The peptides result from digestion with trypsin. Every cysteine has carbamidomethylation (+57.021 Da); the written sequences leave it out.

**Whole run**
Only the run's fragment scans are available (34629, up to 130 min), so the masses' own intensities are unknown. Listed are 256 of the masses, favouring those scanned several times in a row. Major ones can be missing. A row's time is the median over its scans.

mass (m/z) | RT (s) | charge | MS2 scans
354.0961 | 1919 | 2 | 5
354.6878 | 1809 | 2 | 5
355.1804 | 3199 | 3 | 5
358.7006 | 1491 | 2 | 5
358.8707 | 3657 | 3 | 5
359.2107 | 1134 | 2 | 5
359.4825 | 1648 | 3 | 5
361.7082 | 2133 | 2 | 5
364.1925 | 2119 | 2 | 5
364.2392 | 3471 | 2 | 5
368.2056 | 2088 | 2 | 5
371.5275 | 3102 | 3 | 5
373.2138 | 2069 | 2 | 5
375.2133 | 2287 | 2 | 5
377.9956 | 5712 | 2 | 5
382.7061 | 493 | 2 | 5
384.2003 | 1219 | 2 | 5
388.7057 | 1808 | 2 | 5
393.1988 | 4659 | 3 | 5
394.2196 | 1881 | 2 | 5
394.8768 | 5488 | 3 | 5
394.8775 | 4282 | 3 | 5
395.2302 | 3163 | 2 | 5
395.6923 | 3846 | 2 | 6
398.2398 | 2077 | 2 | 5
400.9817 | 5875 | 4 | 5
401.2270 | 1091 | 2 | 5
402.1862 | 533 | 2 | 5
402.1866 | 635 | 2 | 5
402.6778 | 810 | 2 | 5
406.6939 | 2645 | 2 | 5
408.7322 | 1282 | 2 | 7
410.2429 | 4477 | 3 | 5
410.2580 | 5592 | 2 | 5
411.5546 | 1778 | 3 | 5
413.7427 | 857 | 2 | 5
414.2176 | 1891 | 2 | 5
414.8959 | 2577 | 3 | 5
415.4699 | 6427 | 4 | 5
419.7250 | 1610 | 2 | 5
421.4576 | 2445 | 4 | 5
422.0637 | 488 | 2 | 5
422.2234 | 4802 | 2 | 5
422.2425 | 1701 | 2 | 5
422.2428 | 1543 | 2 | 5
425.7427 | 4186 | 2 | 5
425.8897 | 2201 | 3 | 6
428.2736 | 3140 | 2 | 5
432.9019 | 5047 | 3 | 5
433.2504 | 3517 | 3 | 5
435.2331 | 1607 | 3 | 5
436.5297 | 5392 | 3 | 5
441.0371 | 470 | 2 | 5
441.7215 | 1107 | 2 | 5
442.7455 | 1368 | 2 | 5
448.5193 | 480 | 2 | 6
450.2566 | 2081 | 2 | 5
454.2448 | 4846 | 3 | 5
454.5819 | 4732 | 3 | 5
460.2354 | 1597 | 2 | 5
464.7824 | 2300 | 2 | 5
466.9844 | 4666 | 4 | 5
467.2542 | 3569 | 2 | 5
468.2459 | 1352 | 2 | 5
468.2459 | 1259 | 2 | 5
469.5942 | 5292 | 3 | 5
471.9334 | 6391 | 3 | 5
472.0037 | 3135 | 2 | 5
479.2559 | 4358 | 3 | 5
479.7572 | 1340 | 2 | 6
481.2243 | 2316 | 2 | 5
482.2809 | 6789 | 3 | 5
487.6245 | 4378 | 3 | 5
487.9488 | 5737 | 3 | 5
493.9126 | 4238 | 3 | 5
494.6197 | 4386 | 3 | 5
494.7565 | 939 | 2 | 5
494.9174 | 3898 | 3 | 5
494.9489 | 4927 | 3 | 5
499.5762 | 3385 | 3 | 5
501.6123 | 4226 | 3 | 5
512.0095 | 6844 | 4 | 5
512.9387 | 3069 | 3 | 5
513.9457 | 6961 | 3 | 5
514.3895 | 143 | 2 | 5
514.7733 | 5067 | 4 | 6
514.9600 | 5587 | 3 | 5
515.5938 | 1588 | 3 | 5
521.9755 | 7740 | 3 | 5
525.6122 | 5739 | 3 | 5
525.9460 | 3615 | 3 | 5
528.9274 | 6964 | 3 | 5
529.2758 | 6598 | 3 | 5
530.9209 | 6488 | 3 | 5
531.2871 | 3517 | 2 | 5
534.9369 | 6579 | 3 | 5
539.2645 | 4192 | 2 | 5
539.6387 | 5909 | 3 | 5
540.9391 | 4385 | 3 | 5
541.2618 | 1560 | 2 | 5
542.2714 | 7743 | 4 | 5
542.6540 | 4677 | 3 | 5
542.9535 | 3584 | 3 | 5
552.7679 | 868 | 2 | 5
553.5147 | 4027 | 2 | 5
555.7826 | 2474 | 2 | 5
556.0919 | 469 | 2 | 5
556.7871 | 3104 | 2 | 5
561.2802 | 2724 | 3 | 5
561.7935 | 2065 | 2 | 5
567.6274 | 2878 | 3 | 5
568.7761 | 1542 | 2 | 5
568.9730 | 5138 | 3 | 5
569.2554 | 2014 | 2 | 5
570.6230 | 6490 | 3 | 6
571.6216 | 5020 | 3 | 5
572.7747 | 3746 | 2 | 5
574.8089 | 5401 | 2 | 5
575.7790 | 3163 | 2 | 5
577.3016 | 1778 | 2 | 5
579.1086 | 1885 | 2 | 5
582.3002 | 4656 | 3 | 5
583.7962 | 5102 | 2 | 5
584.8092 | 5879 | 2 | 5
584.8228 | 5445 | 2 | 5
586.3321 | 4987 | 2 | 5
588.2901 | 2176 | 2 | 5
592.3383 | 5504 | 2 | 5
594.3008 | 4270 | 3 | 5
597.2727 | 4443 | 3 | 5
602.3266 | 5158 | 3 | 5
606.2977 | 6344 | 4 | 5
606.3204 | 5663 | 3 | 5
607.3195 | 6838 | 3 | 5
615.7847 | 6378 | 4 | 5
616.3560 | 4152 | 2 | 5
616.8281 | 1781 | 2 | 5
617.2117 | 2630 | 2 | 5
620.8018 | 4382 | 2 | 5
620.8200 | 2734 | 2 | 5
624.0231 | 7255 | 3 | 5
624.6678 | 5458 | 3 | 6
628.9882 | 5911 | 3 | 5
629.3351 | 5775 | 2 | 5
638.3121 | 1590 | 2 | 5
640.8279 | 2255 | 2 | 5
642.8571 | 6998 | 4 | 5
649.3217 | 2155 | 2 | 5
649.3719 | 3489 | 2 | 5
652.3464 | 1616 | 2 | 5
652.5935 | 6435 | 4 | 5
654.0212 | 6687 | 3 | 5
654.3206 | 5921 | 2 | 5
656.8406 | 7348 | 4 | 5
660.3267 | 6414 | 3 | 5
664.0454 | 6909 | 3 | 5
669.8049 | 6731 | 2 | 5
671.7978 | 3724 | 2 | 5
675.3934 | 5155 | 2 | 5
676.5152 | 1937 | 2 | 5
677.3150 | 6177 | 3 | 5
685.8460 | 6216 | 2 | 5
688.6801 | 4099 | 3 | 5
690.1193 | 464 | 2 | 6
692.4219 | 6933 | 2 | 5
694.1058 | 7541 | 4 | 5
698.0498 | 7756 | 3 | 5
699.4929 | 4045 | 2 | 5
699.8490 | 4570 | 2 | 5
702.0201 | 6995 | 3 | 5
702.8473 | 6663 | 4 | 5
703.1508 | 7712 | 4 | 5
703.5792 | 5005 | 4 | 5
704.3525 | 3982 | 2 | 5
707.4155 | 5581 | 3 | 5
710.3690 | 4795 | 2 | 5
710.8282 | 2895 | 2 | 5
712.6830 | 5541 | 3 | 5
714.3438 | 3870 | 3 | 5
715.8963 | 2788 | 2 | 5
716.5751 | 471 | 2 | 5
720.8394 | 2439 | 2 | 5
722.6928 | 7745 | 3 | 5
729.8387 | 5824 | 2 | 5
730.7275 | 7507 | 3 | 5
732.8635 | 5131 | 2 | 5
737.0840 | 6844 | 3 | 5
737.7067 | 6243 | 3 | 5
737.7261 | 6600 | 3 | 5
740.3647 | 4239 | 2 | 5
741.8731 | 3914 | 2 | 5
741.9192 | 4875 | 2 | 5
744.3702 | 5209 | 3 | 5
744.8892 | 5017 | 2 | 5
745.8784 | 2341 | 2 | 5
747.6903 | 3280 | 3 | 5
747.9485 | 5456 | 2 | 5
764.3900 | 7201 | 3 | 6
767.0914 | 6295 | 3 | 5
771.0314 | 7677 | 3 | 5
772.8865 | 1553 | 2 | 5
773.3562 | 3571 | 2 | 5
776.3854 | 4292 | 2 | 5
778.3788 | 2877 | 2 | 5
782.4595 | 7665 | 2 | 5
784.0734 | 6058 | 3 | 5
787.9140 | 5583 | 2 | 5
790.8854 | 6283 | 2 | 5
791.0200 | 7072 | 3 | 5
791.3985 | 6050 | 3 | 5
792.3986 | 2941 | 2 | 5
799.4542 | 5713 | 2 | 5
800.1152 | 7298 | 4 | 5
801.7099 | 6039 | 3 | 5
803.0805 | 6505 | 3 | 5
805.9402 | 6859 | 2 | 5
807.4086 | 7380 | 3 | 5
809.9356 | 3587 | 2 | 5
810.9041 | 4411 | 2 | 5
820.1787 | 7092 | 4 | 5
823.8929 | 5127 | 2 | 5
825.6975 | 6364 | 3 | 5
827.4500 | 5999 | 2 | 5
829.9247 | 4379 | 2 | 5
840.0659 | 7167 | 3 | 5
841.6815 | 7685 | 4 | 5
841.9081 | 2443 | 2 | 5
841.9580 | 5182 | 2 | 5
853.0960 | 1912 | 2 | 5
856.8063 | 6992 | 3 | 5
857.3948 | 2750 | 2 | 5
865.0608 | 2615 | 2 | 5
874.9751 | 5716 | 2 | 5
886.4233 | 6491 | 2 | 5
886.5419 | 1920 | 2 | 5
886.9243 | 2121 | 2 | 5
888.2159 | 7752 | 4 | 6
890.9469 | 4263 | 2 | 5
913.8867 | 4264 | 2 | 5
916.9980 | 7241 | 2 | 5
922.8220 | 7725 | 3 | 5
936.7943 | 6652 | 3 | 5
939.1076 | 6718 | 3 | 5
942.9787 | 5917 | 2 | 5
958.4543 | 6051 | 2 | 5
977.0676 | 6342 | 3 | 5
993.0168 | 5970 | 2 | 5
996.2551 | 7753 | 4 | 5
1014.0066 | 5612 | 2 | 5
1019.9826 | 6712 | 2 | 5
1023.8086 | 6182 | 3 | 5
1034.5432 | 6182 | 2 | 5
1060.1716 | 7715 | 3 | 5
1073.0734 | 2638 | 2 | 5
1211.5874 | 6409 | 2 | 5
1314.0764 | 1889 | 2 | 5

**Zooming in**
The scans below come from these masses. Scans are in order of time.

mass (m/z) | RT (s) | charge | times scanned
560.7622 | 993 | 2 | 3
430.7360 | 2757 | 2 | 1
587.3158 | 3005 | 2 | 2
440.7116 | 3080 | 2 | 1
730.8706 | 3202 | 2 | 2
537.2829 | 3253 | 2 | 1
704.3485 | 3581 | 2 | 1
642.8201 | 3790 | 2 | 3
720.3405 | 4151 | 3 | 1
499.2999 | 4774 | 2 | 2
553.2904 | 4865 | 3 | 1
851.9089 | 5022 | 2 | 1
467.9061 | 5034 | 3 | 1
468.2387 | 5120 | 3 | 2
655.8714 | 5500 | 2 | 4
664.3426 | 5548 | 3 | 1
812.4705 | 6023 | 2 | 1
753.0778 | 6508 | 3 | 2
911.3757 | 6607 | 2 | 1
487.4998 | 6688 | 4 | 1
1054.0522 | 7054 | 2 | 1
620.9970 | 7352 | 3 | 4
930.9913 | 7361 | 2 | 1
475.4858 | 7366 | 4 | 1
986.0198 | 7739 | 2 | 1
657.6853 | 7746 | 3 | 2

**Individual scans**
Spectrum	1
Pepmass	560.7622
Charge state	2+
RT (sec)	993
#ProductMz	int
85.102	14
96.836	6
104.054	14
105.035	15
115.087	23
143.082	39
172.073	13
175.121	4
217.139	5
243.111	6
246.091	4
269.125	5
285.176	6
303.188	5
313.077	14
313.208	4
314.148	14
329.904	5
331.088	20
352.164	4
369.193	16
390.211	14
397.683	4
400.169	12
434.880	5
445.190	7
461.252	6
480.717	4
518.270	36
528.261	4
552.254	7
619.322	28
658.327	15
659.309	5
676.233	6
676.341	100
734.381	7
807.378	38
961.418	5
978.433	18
Rank 1: AAGNMGTGAGGTR (0.99)
Fragment ions: 175.121 y1, 390.211 y4, 461.252 y5, 518.270 y6, 619.322 y7, 676.341 y8, 807.378 y9, 143.082 b2, 314.148 b4, 445.190 b5, 658.327 y8-H2O, 659.309 y8-NH3, 961.418 y11-NH3, 480.717 y11-H2O^2, 115.087 a2, 552.254 p-NH3^2, 172.073 GN internal, 243.111 AGN internal, 246.091 NM internal, 104.054 Imm-M

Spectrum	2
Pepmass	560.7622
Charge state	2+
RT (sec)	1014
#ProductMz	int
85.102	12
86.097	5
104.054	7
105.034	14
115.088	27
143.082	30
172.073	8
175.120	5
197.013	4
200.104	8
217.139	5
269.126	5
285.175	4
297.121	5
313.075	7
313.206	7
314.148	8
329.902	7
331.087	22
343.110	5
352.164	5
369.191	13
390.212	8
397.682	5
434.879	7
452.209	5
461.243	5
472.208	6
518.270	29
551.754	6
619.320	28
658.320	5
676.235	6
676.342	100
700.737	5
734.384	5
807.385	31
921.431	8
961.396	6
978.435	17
Same precursor as scan 1 and at about the same time. Recurring here: that scan's b2, b4, y1, y4, y6, y7, y8 and y9.
Rank 1: AAGNMGTGAGGTR (0.99)
Fragment ions: 175.120 y1, 390.212 y4, 518.270 y6, 619.320 y7, 676.342 y8, 807.385 y9, 921.431 y10, 143.082 b2, 200.104 b3, 314.148 b4, 452.209 y10-H2O^2, 297.121 b4-NH3, 115.088 a2, 551.754 p-H2O^2, 172.073 GN internal, 104.054 Imm-M

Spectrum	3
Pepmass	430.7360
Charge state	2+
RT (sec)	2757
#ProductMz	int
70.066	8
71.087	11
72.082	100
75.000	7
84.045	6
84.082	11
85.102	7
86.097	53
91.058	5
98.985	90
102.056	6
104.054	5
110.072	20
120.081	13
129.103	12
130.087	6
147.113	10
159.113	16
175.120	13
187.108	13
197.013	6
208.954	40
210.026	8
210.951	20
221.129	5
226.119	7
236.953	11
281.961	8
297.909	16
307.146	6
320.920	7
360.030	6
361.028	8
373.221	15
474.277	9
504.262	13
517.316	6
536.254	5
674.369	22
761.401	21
Rank 1: VSGLMPTR (0.99)
Fragment ions: 175.120 y1, 373.221 y3, 504.262 y4, 674.369 y6, 761.401 y7, 187.108 b2, 226.119 b3-H2O, 159.113 a2, 70.066 Imm-P, 72.082 Imm-V, 86.097 Imm-L/I, 104.054 Imm-M

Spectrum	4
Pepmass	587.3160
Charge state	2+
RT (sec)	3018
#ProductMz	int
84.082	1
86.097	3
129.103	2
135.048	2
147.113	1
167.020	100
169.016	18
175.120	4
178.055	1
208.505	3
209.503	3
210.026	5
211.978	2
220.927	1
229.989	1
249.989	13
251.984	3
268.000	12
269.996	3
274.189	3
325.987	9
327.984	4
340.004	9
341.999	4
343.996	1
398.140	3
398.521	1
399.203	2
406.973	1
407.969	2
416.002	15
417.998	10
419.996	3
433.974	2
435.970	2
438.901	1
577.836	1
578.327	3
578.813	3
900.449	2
Rank 1: RLAEAETEVR (0.60)
Fragment ions: 175.120 y1, 274.189 y2, 900.449 b8, 578.813 p-NH3^2, 86.097 Imm-L/I

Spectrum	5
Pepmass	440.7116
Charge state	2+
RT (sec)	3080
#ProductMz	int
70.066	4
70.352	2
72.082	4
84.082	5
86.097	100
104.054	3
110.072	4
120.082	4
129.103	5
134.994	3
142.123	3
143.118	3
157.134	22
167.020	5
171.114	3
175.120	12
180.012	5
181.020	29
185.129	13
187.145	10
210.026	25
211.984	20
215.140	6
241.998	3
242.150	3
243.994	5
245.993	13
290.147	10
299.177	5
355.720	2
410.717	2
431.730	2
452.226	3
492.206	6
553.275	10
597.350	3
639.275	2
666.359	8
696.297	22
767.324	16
Rank 1: IAGFSDDR (0.99)
Fragment ions: 175.120 y1, 290.147 y2, 492.206 y4, 639.275 y5, 696.297 y6, 185.129 b2, 242.150 b3, 157.134 a2, 86.097 Imm-L/I, 120.082 Imm-F

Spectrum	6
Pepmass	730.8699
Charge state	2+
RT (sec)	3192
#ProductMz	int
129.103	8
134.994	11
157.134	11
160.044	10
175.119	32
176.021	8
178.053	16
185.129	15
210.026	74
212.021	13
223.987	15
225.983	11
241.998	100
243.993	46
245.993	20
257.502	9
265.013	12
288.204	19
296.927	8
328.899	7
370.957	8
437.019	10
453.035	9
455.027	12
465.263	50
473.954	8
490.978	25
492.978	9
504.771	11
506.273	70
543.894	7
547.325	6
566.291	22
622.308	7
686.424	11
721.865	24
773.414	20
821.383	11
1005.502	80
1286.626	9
Rank 1: LSESDRPELTSAR (0.85)
Fragment ions: 175.119 y1, 547.325 y5, 773.414 y7, 465.263 y8^2, 566.291 y10^2, 1286.626 b12, 721.865 p-H2O^2

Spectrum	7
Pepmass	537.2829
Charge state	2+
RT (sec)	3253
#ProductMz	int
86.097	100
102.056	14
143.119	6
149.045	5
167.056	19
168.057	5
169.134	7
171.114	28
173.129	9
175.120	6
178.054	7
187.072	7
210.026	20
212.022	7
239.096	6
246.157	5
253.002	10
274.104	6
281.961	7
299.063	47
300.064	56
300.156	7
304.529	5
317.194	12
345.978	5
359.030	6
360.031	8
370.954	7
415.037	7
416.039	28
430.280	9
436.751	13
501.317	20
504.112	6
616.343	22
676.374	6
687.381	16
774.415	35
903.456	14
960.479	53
Rank 1: IGESADALAAR (0.99)
Fragment ions: 175.120 y1, 246.157 y2, 317.194 y3, 430.280 y4, 501.317 y5, 616.343 y6, 687.381 y7, 774.415 y8, 903.456 y9, 960.479 y10, 171.114 b2, 300.156 b3, 143.119 a2, 187.072 GE internal, 274.104 GES internal, 86.097 Imm-L/I, 102.056 Imm-E

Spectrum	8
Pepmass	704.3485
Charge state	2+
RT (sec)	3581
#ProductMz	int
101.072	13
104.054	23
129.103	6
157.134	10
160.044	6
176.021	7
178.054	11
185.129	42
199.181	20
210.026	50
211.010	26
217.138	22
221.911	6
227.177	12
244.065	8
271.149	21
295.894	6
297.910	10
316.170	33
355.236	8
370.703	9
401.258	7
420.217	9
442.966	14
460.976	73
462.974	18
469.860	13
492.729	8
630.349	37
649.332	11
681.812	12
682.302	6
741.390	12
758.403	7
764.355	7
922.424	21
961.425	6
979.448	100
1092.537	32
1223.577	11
Rank 1: IAMIGGTDQTSTGR (0.99)
Fragment ions: 420.217 y4, 649.332 y6, 764.355 y7, 922.424 y9, 979.448 y10, 1092.537 y11, 1223.577 y12, 185.129 b2, 316.170 b3, 961.425 y10-H2O, 157.134 a2, 101.072 Imm-Q, 104.054 Imm-M

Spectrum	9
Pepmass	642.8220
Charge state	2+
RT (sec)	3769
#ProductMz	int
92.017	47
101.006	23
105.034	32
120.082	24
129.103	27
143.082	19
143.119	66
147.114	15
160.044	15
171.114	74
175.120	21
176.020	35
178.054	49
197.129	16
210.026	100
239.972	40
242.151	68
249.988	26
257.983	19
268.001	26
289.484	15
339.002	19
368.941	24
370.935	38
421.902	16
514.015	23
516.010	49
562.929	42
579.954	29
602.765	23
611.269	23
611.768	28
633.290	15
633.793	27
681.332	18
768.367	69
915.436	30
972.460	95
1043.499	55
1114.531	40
Rank 1: GIAAGFSQNTYR (0.99)
Fragment ions: 175.120 y1, 681.332 y5, 768.367 y6, 915.436 y7, 972.460 y8, 1043.499 y9, 1114.531 y10, 171.114 b2, 242.151 b3, 143.119 a2, 120.082 Imm-F

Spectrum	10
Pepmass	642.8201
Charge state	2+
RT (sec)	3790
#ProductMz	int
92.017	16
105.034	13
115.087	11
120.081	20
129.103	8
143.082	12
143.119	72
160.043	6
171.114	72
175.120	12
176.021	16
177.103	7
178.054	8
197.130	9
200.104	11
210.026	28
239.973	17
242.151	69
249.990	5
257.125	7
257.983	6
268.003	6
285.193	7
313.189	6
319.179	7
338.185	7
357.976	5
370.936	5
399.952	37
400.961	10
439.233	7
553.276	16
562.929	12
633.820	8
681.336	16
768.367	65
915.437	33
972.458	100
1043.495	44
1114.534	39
Same precursor as scan 9 and at about the same time. The peaks in common include that scan's b3, y1, y5, y6, y7, y8, y9 and y10.
Rank 1: GIAAGFSQNTYR (0.99)
Fragment ions: 175.120 y1, 338.185 y2, 439.233 y3, 553.276 y4, 681.336 y5, 768.367 y6, 915.437 y7, 972.458 y8, 1043.495 y9, 1114.534 y10, 171.114 b2, 242.151 b3, 313.189 b4, 143.119 a2, 285.193 a4, 633.820 p-H2O^2, 115.087 AA-CO internal, 143.082 AA internal, 200.104 AAG internal, 120.081 Imm-F

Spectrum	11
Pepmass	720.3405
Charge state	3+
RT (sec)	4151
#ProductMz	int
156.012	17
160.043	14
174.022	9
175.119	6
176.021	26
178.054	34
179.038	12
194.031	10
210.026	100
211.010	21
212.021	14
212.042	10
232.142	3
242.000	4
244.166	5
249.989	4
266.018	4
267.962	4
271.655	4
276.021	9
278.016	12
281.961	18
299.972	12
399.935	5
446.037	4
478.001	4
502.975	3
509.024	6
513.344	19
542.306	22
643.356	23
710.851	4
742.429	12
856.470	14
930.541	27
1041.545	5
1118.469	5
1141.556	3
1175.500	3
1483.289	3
Rank 1: MERGENWSQGQNVTPNVGR (0.90)
Fragment ions: 175.119 y1, 232.142 y2, 542.306 y5, 271.655 y5^2, 643.356 y6, 742.429 y7, 856.470 y8, 1041.545 y10, 1118.469 b9, 1175.500 b10

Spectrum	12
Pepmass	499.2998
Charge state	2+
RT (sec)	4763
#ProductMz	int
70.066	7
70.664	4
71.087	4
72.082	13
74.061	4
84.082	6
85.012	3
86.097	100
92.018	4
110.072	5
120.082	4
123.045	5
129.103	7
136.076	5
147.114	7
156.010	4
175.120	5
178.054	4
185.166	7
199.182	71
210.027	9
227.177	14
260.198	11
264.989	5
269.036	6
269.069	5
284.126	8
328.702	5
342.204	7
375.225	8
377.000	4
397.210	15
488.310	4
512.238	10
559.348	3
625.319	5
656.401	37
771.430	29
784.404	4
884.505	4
Rank 1: LIDPAIDIK (0.99)
Fragment ions: 147.114 y1, 260.198 y2, 375.225 y3, 488.310 y4, 559.348 y5, 656.401 y6, 328.702 y6^2, 771.430 y7, 227.177 b2, 342.204 b3, 129.103 y1-H2O, 199.182 a2, 284.126 DPA internal, 397.210 IDPA internal, 70.066 Imm-P, 84.082 Imm-K-NH3, 86.097 Imm-L/I

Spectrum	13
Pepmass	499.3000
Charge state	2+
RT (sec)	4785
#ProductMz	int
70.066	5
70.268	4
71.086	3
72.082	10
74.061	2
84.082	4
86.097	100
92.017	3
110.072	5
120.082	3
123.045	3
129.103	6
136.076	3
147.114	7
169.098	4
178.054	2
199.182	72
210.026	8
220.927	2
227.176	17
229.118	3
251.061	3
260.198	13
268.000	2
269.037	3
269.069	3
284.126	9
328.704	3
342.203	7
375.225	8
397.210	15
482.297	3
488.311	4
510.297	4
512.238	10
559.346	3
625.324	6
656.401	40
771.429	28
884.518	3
The same precursor as scan 12 and at about the same time. Shared peaks include that scan's y1, y2, y3, y4, y5, y6, y6^2 and y7.
Rank 1: LIDPAIDIK (0.99)
Fragment ions: 147.114 y1, 260.198 y2, 375.225 y3, 488.311 y4, 559.346 y5, 656.401 y6, 328.704 y6^2, 771.429 y7, 884.518 y8, 227.176 b2, 342.203 b3, 510.297 b5, 129.103 y1-H2O, 199.182 a2, 482.297 a5, 169.098 PA internal, 229.118 ID internal, 284.126 DPA internal, 397.210 IDPA internal, 70.066 Imm-P, 84.082 Imm-K-NH3, 86.097 Imm-L/I

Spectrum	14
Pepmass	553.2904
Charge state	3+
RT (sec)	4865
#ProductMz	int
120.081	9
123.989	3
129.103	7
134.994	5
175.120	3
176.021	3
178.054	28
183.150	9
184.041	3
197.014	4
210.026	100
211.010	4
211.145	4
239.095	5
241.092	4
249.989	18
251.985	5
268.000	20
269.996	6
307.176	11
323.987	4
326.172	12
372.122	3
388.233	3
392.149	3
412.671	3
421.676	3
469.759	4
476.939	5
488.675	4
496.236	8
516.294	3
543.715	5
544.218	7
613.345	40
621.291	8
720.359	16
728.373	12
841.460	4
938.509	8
Rank 1: TKEDFVPIDPQNVR (0.99)
Fragment ions: 175.120 y1, 388.233 y3, 516.294 y4, 613.345 y5, 307.176 y5^2, 728.373 y6, 841.460 y7, 938.509 y8, 469.759 y8^2, 621.291 b5, 720.359 b6, 326.172 PID internal, 392.149 EDF internal, 120.081 Imm-F

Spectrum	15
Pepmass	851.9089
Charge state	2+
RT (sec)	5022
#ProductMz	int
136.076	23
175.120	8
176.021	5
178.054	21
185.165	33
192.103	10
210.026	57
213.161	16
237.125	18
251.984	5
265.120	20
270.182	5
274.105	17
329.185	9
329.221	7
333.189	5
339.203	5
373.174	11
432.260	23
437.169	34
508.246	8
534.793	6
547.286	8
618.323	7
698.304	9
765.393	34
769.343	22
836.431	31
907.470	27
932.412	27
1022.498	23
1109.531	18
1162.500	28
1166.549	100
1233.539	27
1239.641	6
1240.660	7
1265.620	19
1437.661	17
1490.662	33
Rank 1: LVGSLATEYAYSDDAK (0.90)
Fragment ions: 698.304 y6, 769.343 y7, 932.412 y8, 1162.500 y10, 1233.539 y11, 1490.662 y14, 213.161 b2, 270.182 b3, 339.203 b4-H2O, 185.165 a2, 329.185 GSLA internal, 136.076 Imm-Y
Looks chimeric with: YTGDVGSDAAFADVSAR (2+, m/z 851.39): 175.120 y1, 265.120 b2, 333.189 y3, 432.260 y4, 437.169 b4, 547.286 y5, 618.323 y6, 765.393 y7, 836.431 y8, 907.470 y9, 1022.498 y10, 1109.531 y11, 1166.549 y12, 1265.620 y13

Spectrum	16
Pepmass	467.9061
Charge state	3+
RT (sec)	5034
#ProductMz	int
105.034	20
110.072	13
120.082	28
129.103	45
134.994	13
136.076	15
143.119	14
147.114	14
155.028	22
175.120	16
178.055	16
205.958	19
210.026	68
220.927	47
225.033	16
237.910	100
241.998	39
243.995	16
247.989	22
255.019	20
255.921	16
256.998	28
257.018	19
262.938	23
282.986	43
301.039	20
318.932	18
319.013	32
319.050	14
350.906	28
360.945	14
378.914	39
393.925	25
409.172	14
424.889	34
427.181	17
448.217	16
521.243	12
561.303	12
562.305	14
Rank 1: TTHDLISLDGAMK (0.60)
Fragment ions: 147.114 y1, 521.243 y5, 129.103 y1-H2O, 110.072 Imm-H

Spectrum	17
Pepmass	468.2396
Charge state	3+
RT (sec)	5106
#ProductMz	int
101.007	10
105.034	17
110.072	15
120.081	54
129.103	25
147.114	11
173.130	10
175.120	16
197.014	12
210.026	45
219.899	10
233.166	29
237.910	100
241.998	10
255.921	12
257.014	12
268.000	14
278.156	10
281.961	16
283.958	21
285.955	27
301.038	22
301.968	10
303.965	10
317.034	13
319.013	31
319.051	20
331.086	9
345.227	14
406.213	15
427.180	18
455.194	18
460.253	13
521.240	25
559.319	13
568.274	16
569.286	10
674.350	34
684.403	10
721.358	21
Rank 1: TTHDLISLDGAMK isolated at M+1 (0.99)
Fragment ions: 147.114 y1, 278.156 y2, 406.213 y4, 521.240 y5, 721.358 y7, 455.194 b4, 568.274 b5, 129.103 y1-H2O, 110.072 Imm-H

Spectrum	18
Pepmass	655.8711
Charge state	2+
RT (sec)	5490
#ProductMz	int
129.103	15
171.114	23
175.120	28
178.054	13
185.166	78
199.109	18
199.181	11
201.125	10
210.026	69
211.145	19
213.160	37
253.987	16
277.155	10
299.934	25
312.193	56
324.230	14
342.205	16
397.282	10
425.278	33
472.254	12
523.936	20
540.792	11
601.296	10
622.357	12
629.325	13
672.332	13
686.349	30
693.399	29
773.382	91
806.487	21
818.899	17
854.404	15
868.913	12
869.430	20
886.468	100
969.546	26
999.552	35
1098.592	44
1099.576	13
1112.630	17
Rank 1: TPLIISGPLEDR (0.99)
Fragment ions: 175.120 y1, 629.325 y5, 686.349 y6, 773.382 y7, 886.468 y8, 999.552 y9, 1112.630 y10, 199.109 b2, 312.193 b3, 425.278 b4, 171.114 a2, 397.282 a4, 201.125 IS internal, 211.145 PL internal, 324.230 PLI internal

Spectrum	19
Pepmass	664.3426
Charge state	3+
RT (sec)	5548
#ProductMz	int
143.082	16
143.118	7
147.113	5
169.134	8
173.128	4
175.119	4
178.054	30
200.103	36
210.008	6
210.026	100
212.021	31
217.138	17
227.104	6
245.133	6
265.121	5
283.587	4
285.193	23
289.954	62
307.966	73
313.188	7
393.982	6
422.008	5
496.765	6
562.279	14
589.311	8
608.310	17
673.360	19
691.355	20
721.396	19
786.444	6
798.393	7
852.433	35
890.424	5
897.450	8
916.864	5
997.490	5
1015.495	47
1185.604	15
Rank 1: unassigned
Seems to contain ions of: AAGLYMICTISK (2+, m/z 664.34): 143.082 b2, 147.113 y1, 200.103 b3, 313.188 b4, 608.310 y5, 721.396 y6, 852.433 y7, 1015.495 y8, 1185.604 y10

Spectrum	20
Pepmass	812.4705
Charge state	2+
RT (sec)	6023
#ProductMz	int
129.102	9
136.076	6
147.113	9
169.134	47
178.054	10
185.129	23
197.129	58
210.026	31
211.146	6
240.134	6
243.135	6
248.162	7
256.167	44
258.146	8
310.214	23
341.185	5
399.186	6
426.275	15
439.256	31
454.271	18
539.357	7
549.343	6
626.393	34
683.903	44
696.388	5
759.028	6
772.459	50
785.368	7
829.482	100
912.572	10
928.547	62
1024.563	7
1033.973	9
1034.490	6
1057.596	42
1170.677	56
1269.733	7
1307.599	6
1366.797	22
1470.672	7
Rank 1: SGLPVLEVGPGTGVITK (0.99)
Fragment ions: 147.113 y1, 248.162 y2, 772.459 y8, 829.482 y9, 928.547 y10, 1057.596 y11, 1170.677 y12, 1269.733 y13, 1366.797 y14, 683.903 y14^2, 258.146 b3, 454.271 b5, 696.388 b7, 129.102 y1-H2O, 240.134 b3-H2O, 549.343 b6-H2O, 426.275 a5, 169.134 PV-CO internal, 197.129 PV internal, 211.146 LP internal, 243.135 LE internal, 310.214 LPV internal, 439.256 PVLE internal

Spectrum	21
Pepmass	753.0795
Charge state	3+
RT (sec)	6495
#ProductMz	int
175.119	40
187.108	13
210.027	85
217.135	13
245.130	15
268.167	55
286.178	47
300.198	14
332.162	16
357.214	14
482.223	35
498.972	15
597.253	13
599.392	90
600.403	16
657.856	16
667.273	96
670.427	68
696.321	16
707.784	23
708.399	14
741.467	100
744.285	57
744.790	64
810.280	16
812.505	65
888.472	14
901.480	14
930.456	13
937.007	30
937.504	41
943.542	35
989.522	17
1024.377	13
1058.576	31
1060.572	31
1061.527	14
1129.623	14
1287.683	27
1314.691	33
Rank 1: VSVVATGIDKSAADMAAAPLTIR (0.99)
Fragment ions: 175.119 y1, 599.392 y5, 300.198 y5^2, 670.427 y6, 741.467 y7, 812.505 y8, 943.542 y9, 1058.576 y10, 1129.623 y11, 1287.683 y13, 708.399 y14^2, 901.480 y18^2, 937.007 y19^2, 187.108 b2, 286.178 b3, 1314.691 b14, 657.856 b14^2, 268.167 b3-H2O, 357.214 IDK internal, 937.504 y19^2 iso1

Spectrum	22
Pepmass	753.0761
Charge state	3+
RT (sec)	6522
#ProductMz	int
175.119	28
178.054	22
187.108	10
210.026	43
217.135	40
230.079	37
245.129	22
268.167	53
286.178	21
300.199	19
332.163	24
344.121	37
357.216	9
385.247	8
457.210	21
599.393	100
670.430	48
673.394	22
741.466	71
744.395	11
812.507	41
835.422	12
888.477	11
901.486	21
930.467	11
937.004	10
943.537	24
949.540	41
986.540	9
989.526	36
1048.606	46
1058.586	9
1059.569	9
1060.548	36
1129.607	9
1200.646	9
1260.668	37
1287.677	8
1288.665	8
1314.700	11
Same precursor as scan 21 and at about the same time. Shared peaks include that scan's y7, y8, y9, y10, y11, y13, y18^2 and y19^2.
Rank 1: VSVVATGIDKSAADMAAAPLTIR (0.99)
Fragment ions: 175.119 y1, 599.393 y5, 300.199 y5^2, 670.430 y6, 741.466 y7, 812.507 y8, 943.537 y9, 1058.586 y10, 1129.607 y11, 1200.646 y12, 1287.677 y13, 901.486 y18^2, 937.004 y19^2, 986.540 y20^2, 187.108 b2, 286.178 b3, 385.247 b4, 1314.700 b14, 268.167 b3-H2O, 357.216 IDK internal
Looks chimeric with: NDNIVYIGDLIQK (2+, m/z 752.90): 230.079 b2, 344.121 b3, 457.210 b4, 673.394 y6, 949.540 y8, 1048.606 y9

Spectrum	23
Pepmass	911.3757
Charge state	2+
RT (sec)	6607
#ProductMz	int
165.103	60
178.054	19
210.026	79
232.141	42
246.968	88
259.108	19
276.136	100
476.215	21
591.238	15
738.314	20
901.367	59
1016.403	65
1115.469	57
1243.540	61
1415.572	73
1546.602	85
Rank 1: FQMGDGAVDYFDEDGR (0.99)
Fragment ions: 232.141 y2, 476.215 y4, 591.238 y5, 738.314 y6, 901.367 y7, 1016.403 y8, 1115.469 y9, 1243.540 y11, 1415.572 y13, 1546.602 y14, 276.136 b2, 259.108 b2-NH3

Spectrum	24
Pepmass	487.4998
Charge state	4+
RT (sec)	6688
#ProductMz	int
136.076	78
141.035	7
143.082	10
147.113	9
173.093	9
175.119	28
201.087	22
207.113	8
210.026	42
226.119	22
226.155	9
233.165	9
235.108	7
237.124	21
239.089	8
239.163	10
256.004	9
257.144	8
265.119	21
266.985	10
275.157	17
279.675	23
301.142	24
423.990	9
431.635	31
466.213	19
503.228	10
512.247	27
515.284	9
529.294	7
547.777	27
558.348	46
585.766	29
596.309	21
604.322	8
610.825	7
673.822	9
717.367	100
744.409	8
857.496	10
Rank 1: AAENKPELAAFMEDVRR (0.90)
Fragment ions: 175.119 y1, 547.777 y9^2, 604.322 y10^2, 717.367 y12^2, 143.082 b2

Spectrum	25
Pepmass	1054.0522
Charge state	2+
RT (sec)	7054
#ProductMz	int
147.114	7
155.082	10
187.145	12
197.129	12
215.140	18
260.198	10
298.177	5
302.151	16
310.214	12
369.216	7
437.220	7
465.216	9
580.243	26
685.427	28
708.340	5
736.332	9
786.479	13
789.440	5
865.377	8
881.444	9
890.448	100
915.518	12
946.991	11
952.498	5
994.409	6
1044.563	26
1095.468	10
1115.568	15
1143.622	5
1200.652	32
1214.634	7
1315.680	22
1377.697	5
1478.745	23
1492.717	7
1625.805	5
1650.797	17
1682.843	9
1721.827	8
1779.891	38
Rank 1: ITIPGFYDGVEETPSQILK (0.99)
Fragment ions: 147.114 y1, 260.198 y2, 685.427 y6, 786.479 y7, 915.518 y8, 1044.563 y9, 1143.622 y10, 1200.652 y11, 1315.680 y12, 1478.745 y13, 1625.805 y14, 1682.843 y15, 1779.891 y16, 890.448 y16^2, 946.991 y17^2, 215.140 b2, 881.444 y16-H2O^2, 197.129 b2-H2O, 310.214 b3-H2O, 187.145 a2, 155.082 PG internal, 302.151 PGF internal, 369.216 TIPG internal, 465.216 PGFY internal, 580.243 PGFYD internal

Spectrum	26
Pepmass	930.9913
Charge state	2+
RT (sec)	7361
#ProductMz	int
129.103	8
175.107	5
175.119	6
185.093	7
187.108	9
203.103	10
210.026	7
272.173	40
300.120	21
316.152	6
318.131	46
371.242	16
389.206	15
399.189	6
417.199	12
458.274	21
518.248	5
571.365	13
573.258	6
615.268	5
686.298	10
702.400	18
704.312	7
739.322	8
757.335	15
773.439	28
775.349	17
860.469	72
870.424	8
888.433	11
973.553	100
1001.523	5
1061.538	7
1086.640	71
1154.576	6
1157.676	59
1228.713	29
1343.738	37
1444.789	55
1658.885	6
Rank 1: TTDVTDAAILSAMLSVPR (0.99)
Fragment ions: 175.119 y1, 272.173 y2, 371.242 y3, 458.274 y4, 702.400 y6, 773.439 y7, 860.469 y8, 973.553 y9, 1086.640 y10, 1157.676 y11, 1228.713 y12, 1343.738 y13, 1444.789 y14, 1658.885 y16, 203.103 b2, 318.131 b3, 417.199 b4, 518.248 b5, 704.312 b7, 775.349 b8, 888.433 b9, 1001.523 b10, 185.093 b2-H2O, 300.120 b3-H2O, 399.189 b4-H2O, 615.268 b6-H2O, 686.298 b7-H2O, 757.335 b8-H2O, 870.424 b9-H2O, 175.107 a2, 389.206 a4, 187.108 SV internal, 316.152 TDV internal

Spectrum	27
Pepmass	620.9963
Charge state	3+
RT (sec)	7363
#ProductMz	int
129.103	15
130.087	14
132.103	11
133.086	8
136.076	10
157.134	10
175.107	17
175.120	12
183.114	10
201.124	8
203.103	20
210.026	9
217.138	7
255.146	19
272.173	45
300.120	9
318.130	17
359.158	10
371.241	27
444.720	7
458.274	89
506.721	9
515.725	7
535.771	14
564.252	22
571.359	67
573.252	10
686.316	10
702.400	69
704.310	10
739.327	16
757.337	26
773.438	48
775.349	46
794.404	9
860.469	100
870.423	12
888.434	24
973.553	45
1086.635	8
Same neutral mass as scan 26, in a different charge state and at about the same time. Recurring here: scan 26's y2, y3, y4, y6, y7, y8, y9 and y10.
Rank 1: TTDVTDAAILSAMLSVPR (0.99)
Fragment ions: 175.120 y1, 272.173 y2, 371.241 y3, 458.274 y4, 571.359 y5, 702.400 y6, 773.438 y7, 860.469 y8, 973.553 y9, 1086.635 y10, 203.103 b2, 318.130 b3, 704.310 b7, 775.349 b8, 888.434 b9, 255.146 y2-NH3, 300.120 b3-H2O, 757.337 b8-H2O, 870.423 b9-H2O, 175.107 a2, 183.114 VT-H2O internal, 201.124 VT internal, 359.158 TDAA internal

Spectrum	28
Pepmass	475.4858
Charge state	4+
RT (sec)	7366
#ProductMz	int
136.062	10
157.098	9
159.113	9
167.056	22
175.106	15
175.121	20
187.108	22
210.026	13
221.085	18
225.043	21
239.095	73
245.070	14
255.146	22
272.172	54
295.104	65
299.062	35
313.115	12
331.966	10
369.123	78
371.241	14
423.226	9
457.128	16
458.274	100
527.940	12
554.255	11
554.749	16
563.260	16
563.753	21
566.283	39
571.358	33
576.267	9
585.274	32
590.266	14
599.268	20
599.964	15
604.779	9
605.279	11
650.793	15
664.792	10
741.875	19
Rank 1: TTDVTDAAILSAMLSVPR and a calcium ion in place of two protons (+37.947 Da), position not fixed by the fragments (0.40)
Fragment ions: 175.121 y1, 272.172 y2, 371.241 y3, 458.274 y4, 571.358 y5, 741.875 y14^2, 255.146 y2-NH3, 175.106 a2

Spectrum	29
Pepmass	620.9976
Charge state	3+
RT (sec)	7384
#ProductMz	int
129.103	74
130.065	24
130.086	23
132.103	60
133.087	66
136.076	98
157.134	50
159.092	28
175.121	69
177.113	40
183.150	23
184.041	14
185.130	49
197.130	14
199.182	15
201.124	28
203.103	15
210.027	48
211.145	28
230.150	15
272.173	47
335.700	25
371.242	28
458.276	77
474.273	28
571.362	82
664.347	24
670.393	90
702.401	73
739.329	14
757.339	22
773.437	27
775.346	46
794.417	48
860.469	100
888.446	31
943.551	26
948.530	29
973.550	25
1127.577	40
The same neutral mass as scan 26, in a different charge state and at about the same time. The peaks in common include that scan's y1, y2, y3, y4, y6, y7, y8 and y9.
Rank 1: TTDVTDAAILSAMLSVPR (0.99)
Fragment ions: 175.121 y1, 272.173 y2, 371.242 y3, 458.276 y4, 571.362 y5, 702.401 y6, 773.437 y7, 860.469 y8, 973.550 y9, 203.103 b2, 775.346 b8, 888.446 b9, 757.339 b8-H2O

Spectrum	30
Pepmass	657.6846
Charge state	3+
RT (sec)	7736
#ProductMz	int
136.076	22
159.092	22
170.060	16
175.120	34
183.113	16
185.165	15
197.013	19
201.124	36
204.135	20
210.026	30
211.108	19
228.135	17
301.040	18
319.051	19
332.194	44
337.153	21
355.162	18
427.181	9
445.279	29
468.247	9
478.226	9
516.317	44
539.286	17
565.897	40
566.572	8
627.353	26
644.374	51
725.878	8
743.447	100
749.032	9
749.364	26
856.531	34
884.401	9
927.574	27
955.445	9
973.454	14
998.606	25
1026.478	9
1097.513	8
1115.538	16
Rank 1: EVGSIAEDTAAAIVQALGAGK (0.90)
Fragment ions: 204.135 y2, 332.194 y4, 445.279 y5, 516.317 y6, 644.374 y7, 743.447 y8, 856.531 y9, 927.574 y10, 998.606 y11, 973.454 b10, 1115.538 b12, 627.353 y7-NH3, 211.108 b2-H2O, 355.162 b4-H2O, 468.247 b5-H2O, 539.286 b6-H2O, 884.401 b9-H2O, 955.445 b10-H2O, 1026.478 b11-H2O, 1097.513 b12-H2O, 201.124 a2, 228.135 VQ internal

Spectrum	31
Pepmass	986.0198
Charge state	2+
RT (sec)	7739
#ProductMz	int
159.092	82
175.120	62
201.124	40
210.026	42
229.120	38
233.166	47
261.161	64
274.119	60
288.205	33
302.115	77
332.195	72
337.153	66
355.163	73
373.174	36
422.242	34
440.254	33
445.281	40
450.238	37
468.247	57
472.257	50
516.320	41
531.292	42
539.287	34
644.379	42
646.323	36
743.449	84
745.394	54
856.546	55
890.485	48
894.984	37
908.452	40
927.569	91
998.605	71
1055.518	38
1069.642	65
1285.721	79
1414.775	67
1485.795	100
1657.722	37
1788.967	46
The same neutral mass as scan 30, in a different charge state and at about the same time. The peaks in common include that scan's y4, y5, y6, y7, y8, y10 and y11.
Rank 1: EVGSIAEDTAAAIVQALGAGK (0.99)
Fragment ions: 332.195 y4, 445.281 y5, 516.320 y6, 644.379 y7, 743.449 y8, 927.569 y10, 998.605 y11, 1069.642 y12, 1285.721 y14, 1414.775 y15, 1485.795 y16, 229.120 b2, 373.174 b4, 355.163 b4-H2O, 468.247 b5-H2O, 539.287 b6-H2O, 201.124 a2

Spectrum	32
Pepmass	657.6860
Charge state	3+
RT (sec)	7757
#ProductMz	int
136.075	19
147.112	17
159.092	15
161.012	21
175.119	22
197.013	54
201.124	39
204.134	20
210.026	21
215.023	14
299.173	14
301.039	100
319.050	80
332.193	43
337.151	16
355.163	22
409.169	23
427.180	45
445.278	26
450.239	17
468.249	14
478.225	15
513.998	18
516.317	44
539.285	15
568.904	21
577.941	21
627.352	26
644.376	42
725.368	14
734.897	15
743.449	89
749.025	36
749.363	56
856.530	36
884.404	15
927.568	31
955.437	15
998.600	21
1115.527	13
The same precursor as scan 30 and at about the same time. The peaks in common include that scan's y4, y5, y6, y7, y8, y9, y10 and y11.
Rank 1: EVGSIAEDTAAAIVQALGAGK (0.99)
Fragment ions: 147.112 y1, 204.134 y2, 332.193 y4, 445.278 y5, 516.317 y6, 644.376 y7, 743.449 y8, 856.530 y9, 927.568 y10, 998.600 y11, 1115.527 b12, 627.352 y7-NH3, 734.897 y16-NH3^2, 355.163 b4-H2O, 468.249 b5-H2O, 539.285 b6-H2O, 884.404 b9-H2O, 955.437 b10-H2O, 201.124 a2, 299.173 VQA internal

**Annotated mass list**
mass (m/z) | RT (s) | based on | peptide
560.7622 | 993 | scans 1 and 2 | AAGNMGTGAGGTR
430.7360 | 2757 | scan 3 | VSGLMPTR
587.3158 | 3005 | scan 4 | RLAEAETEVR (uncertain)
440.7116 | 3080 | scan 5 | IAGFSDDR
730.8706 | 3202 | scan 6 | LSESDRPELTSAR
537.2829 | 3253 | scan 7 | IGESADALAAR
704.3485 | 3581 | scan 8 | IAMIGGTDQTSTGR
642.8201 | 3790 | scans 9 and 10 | GIAAGFSQNTYR
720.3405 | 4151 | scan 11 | MERGENWSQGQNVTPNVGR
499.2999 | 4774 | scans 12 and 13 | LIDPAIDIK
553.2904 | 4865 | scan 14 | TKEDFVPIDPQNVR
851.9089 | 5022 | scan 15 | LVGSLATEYAYSDDAK
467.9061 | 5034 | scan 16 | TTHDLISLDGAMK (uncertain)
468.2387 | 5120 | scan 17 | TTHDLISLDGAMK isolated at M+1
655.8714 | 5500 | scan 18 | TPLIISGPLEDR
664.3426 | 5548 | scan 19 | unlabelled
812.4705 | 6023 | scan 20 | SGLPVLEVGPGTGVITK
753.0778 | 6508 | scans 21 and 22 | VSVVATGIDKSAADMAAAPLTIR
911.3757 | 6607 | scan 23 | FQMGDGAVDYFDEDGR
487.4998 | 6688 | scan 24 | AAENKPELAAFMEDVRR
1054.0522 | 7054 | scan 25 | ITIPGFYDGVEETPSQILK
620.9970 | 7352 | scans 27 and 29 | TTDVTDAAILSAMLSVPR
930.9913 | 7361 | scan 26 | TTDVTDAAILSAMLSVPR
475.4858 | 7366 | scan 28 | TTDVTDAAILSAMLSVPR and a calcium ion in place of two protons (+37.947 Da), position not fixed by the fragments (only a guess)
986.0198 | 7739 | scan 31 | EVGSIAEDTAAAIVQALGAGK
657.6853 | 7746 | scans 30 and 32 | EVGSIAEDTAAAIVQALGAGK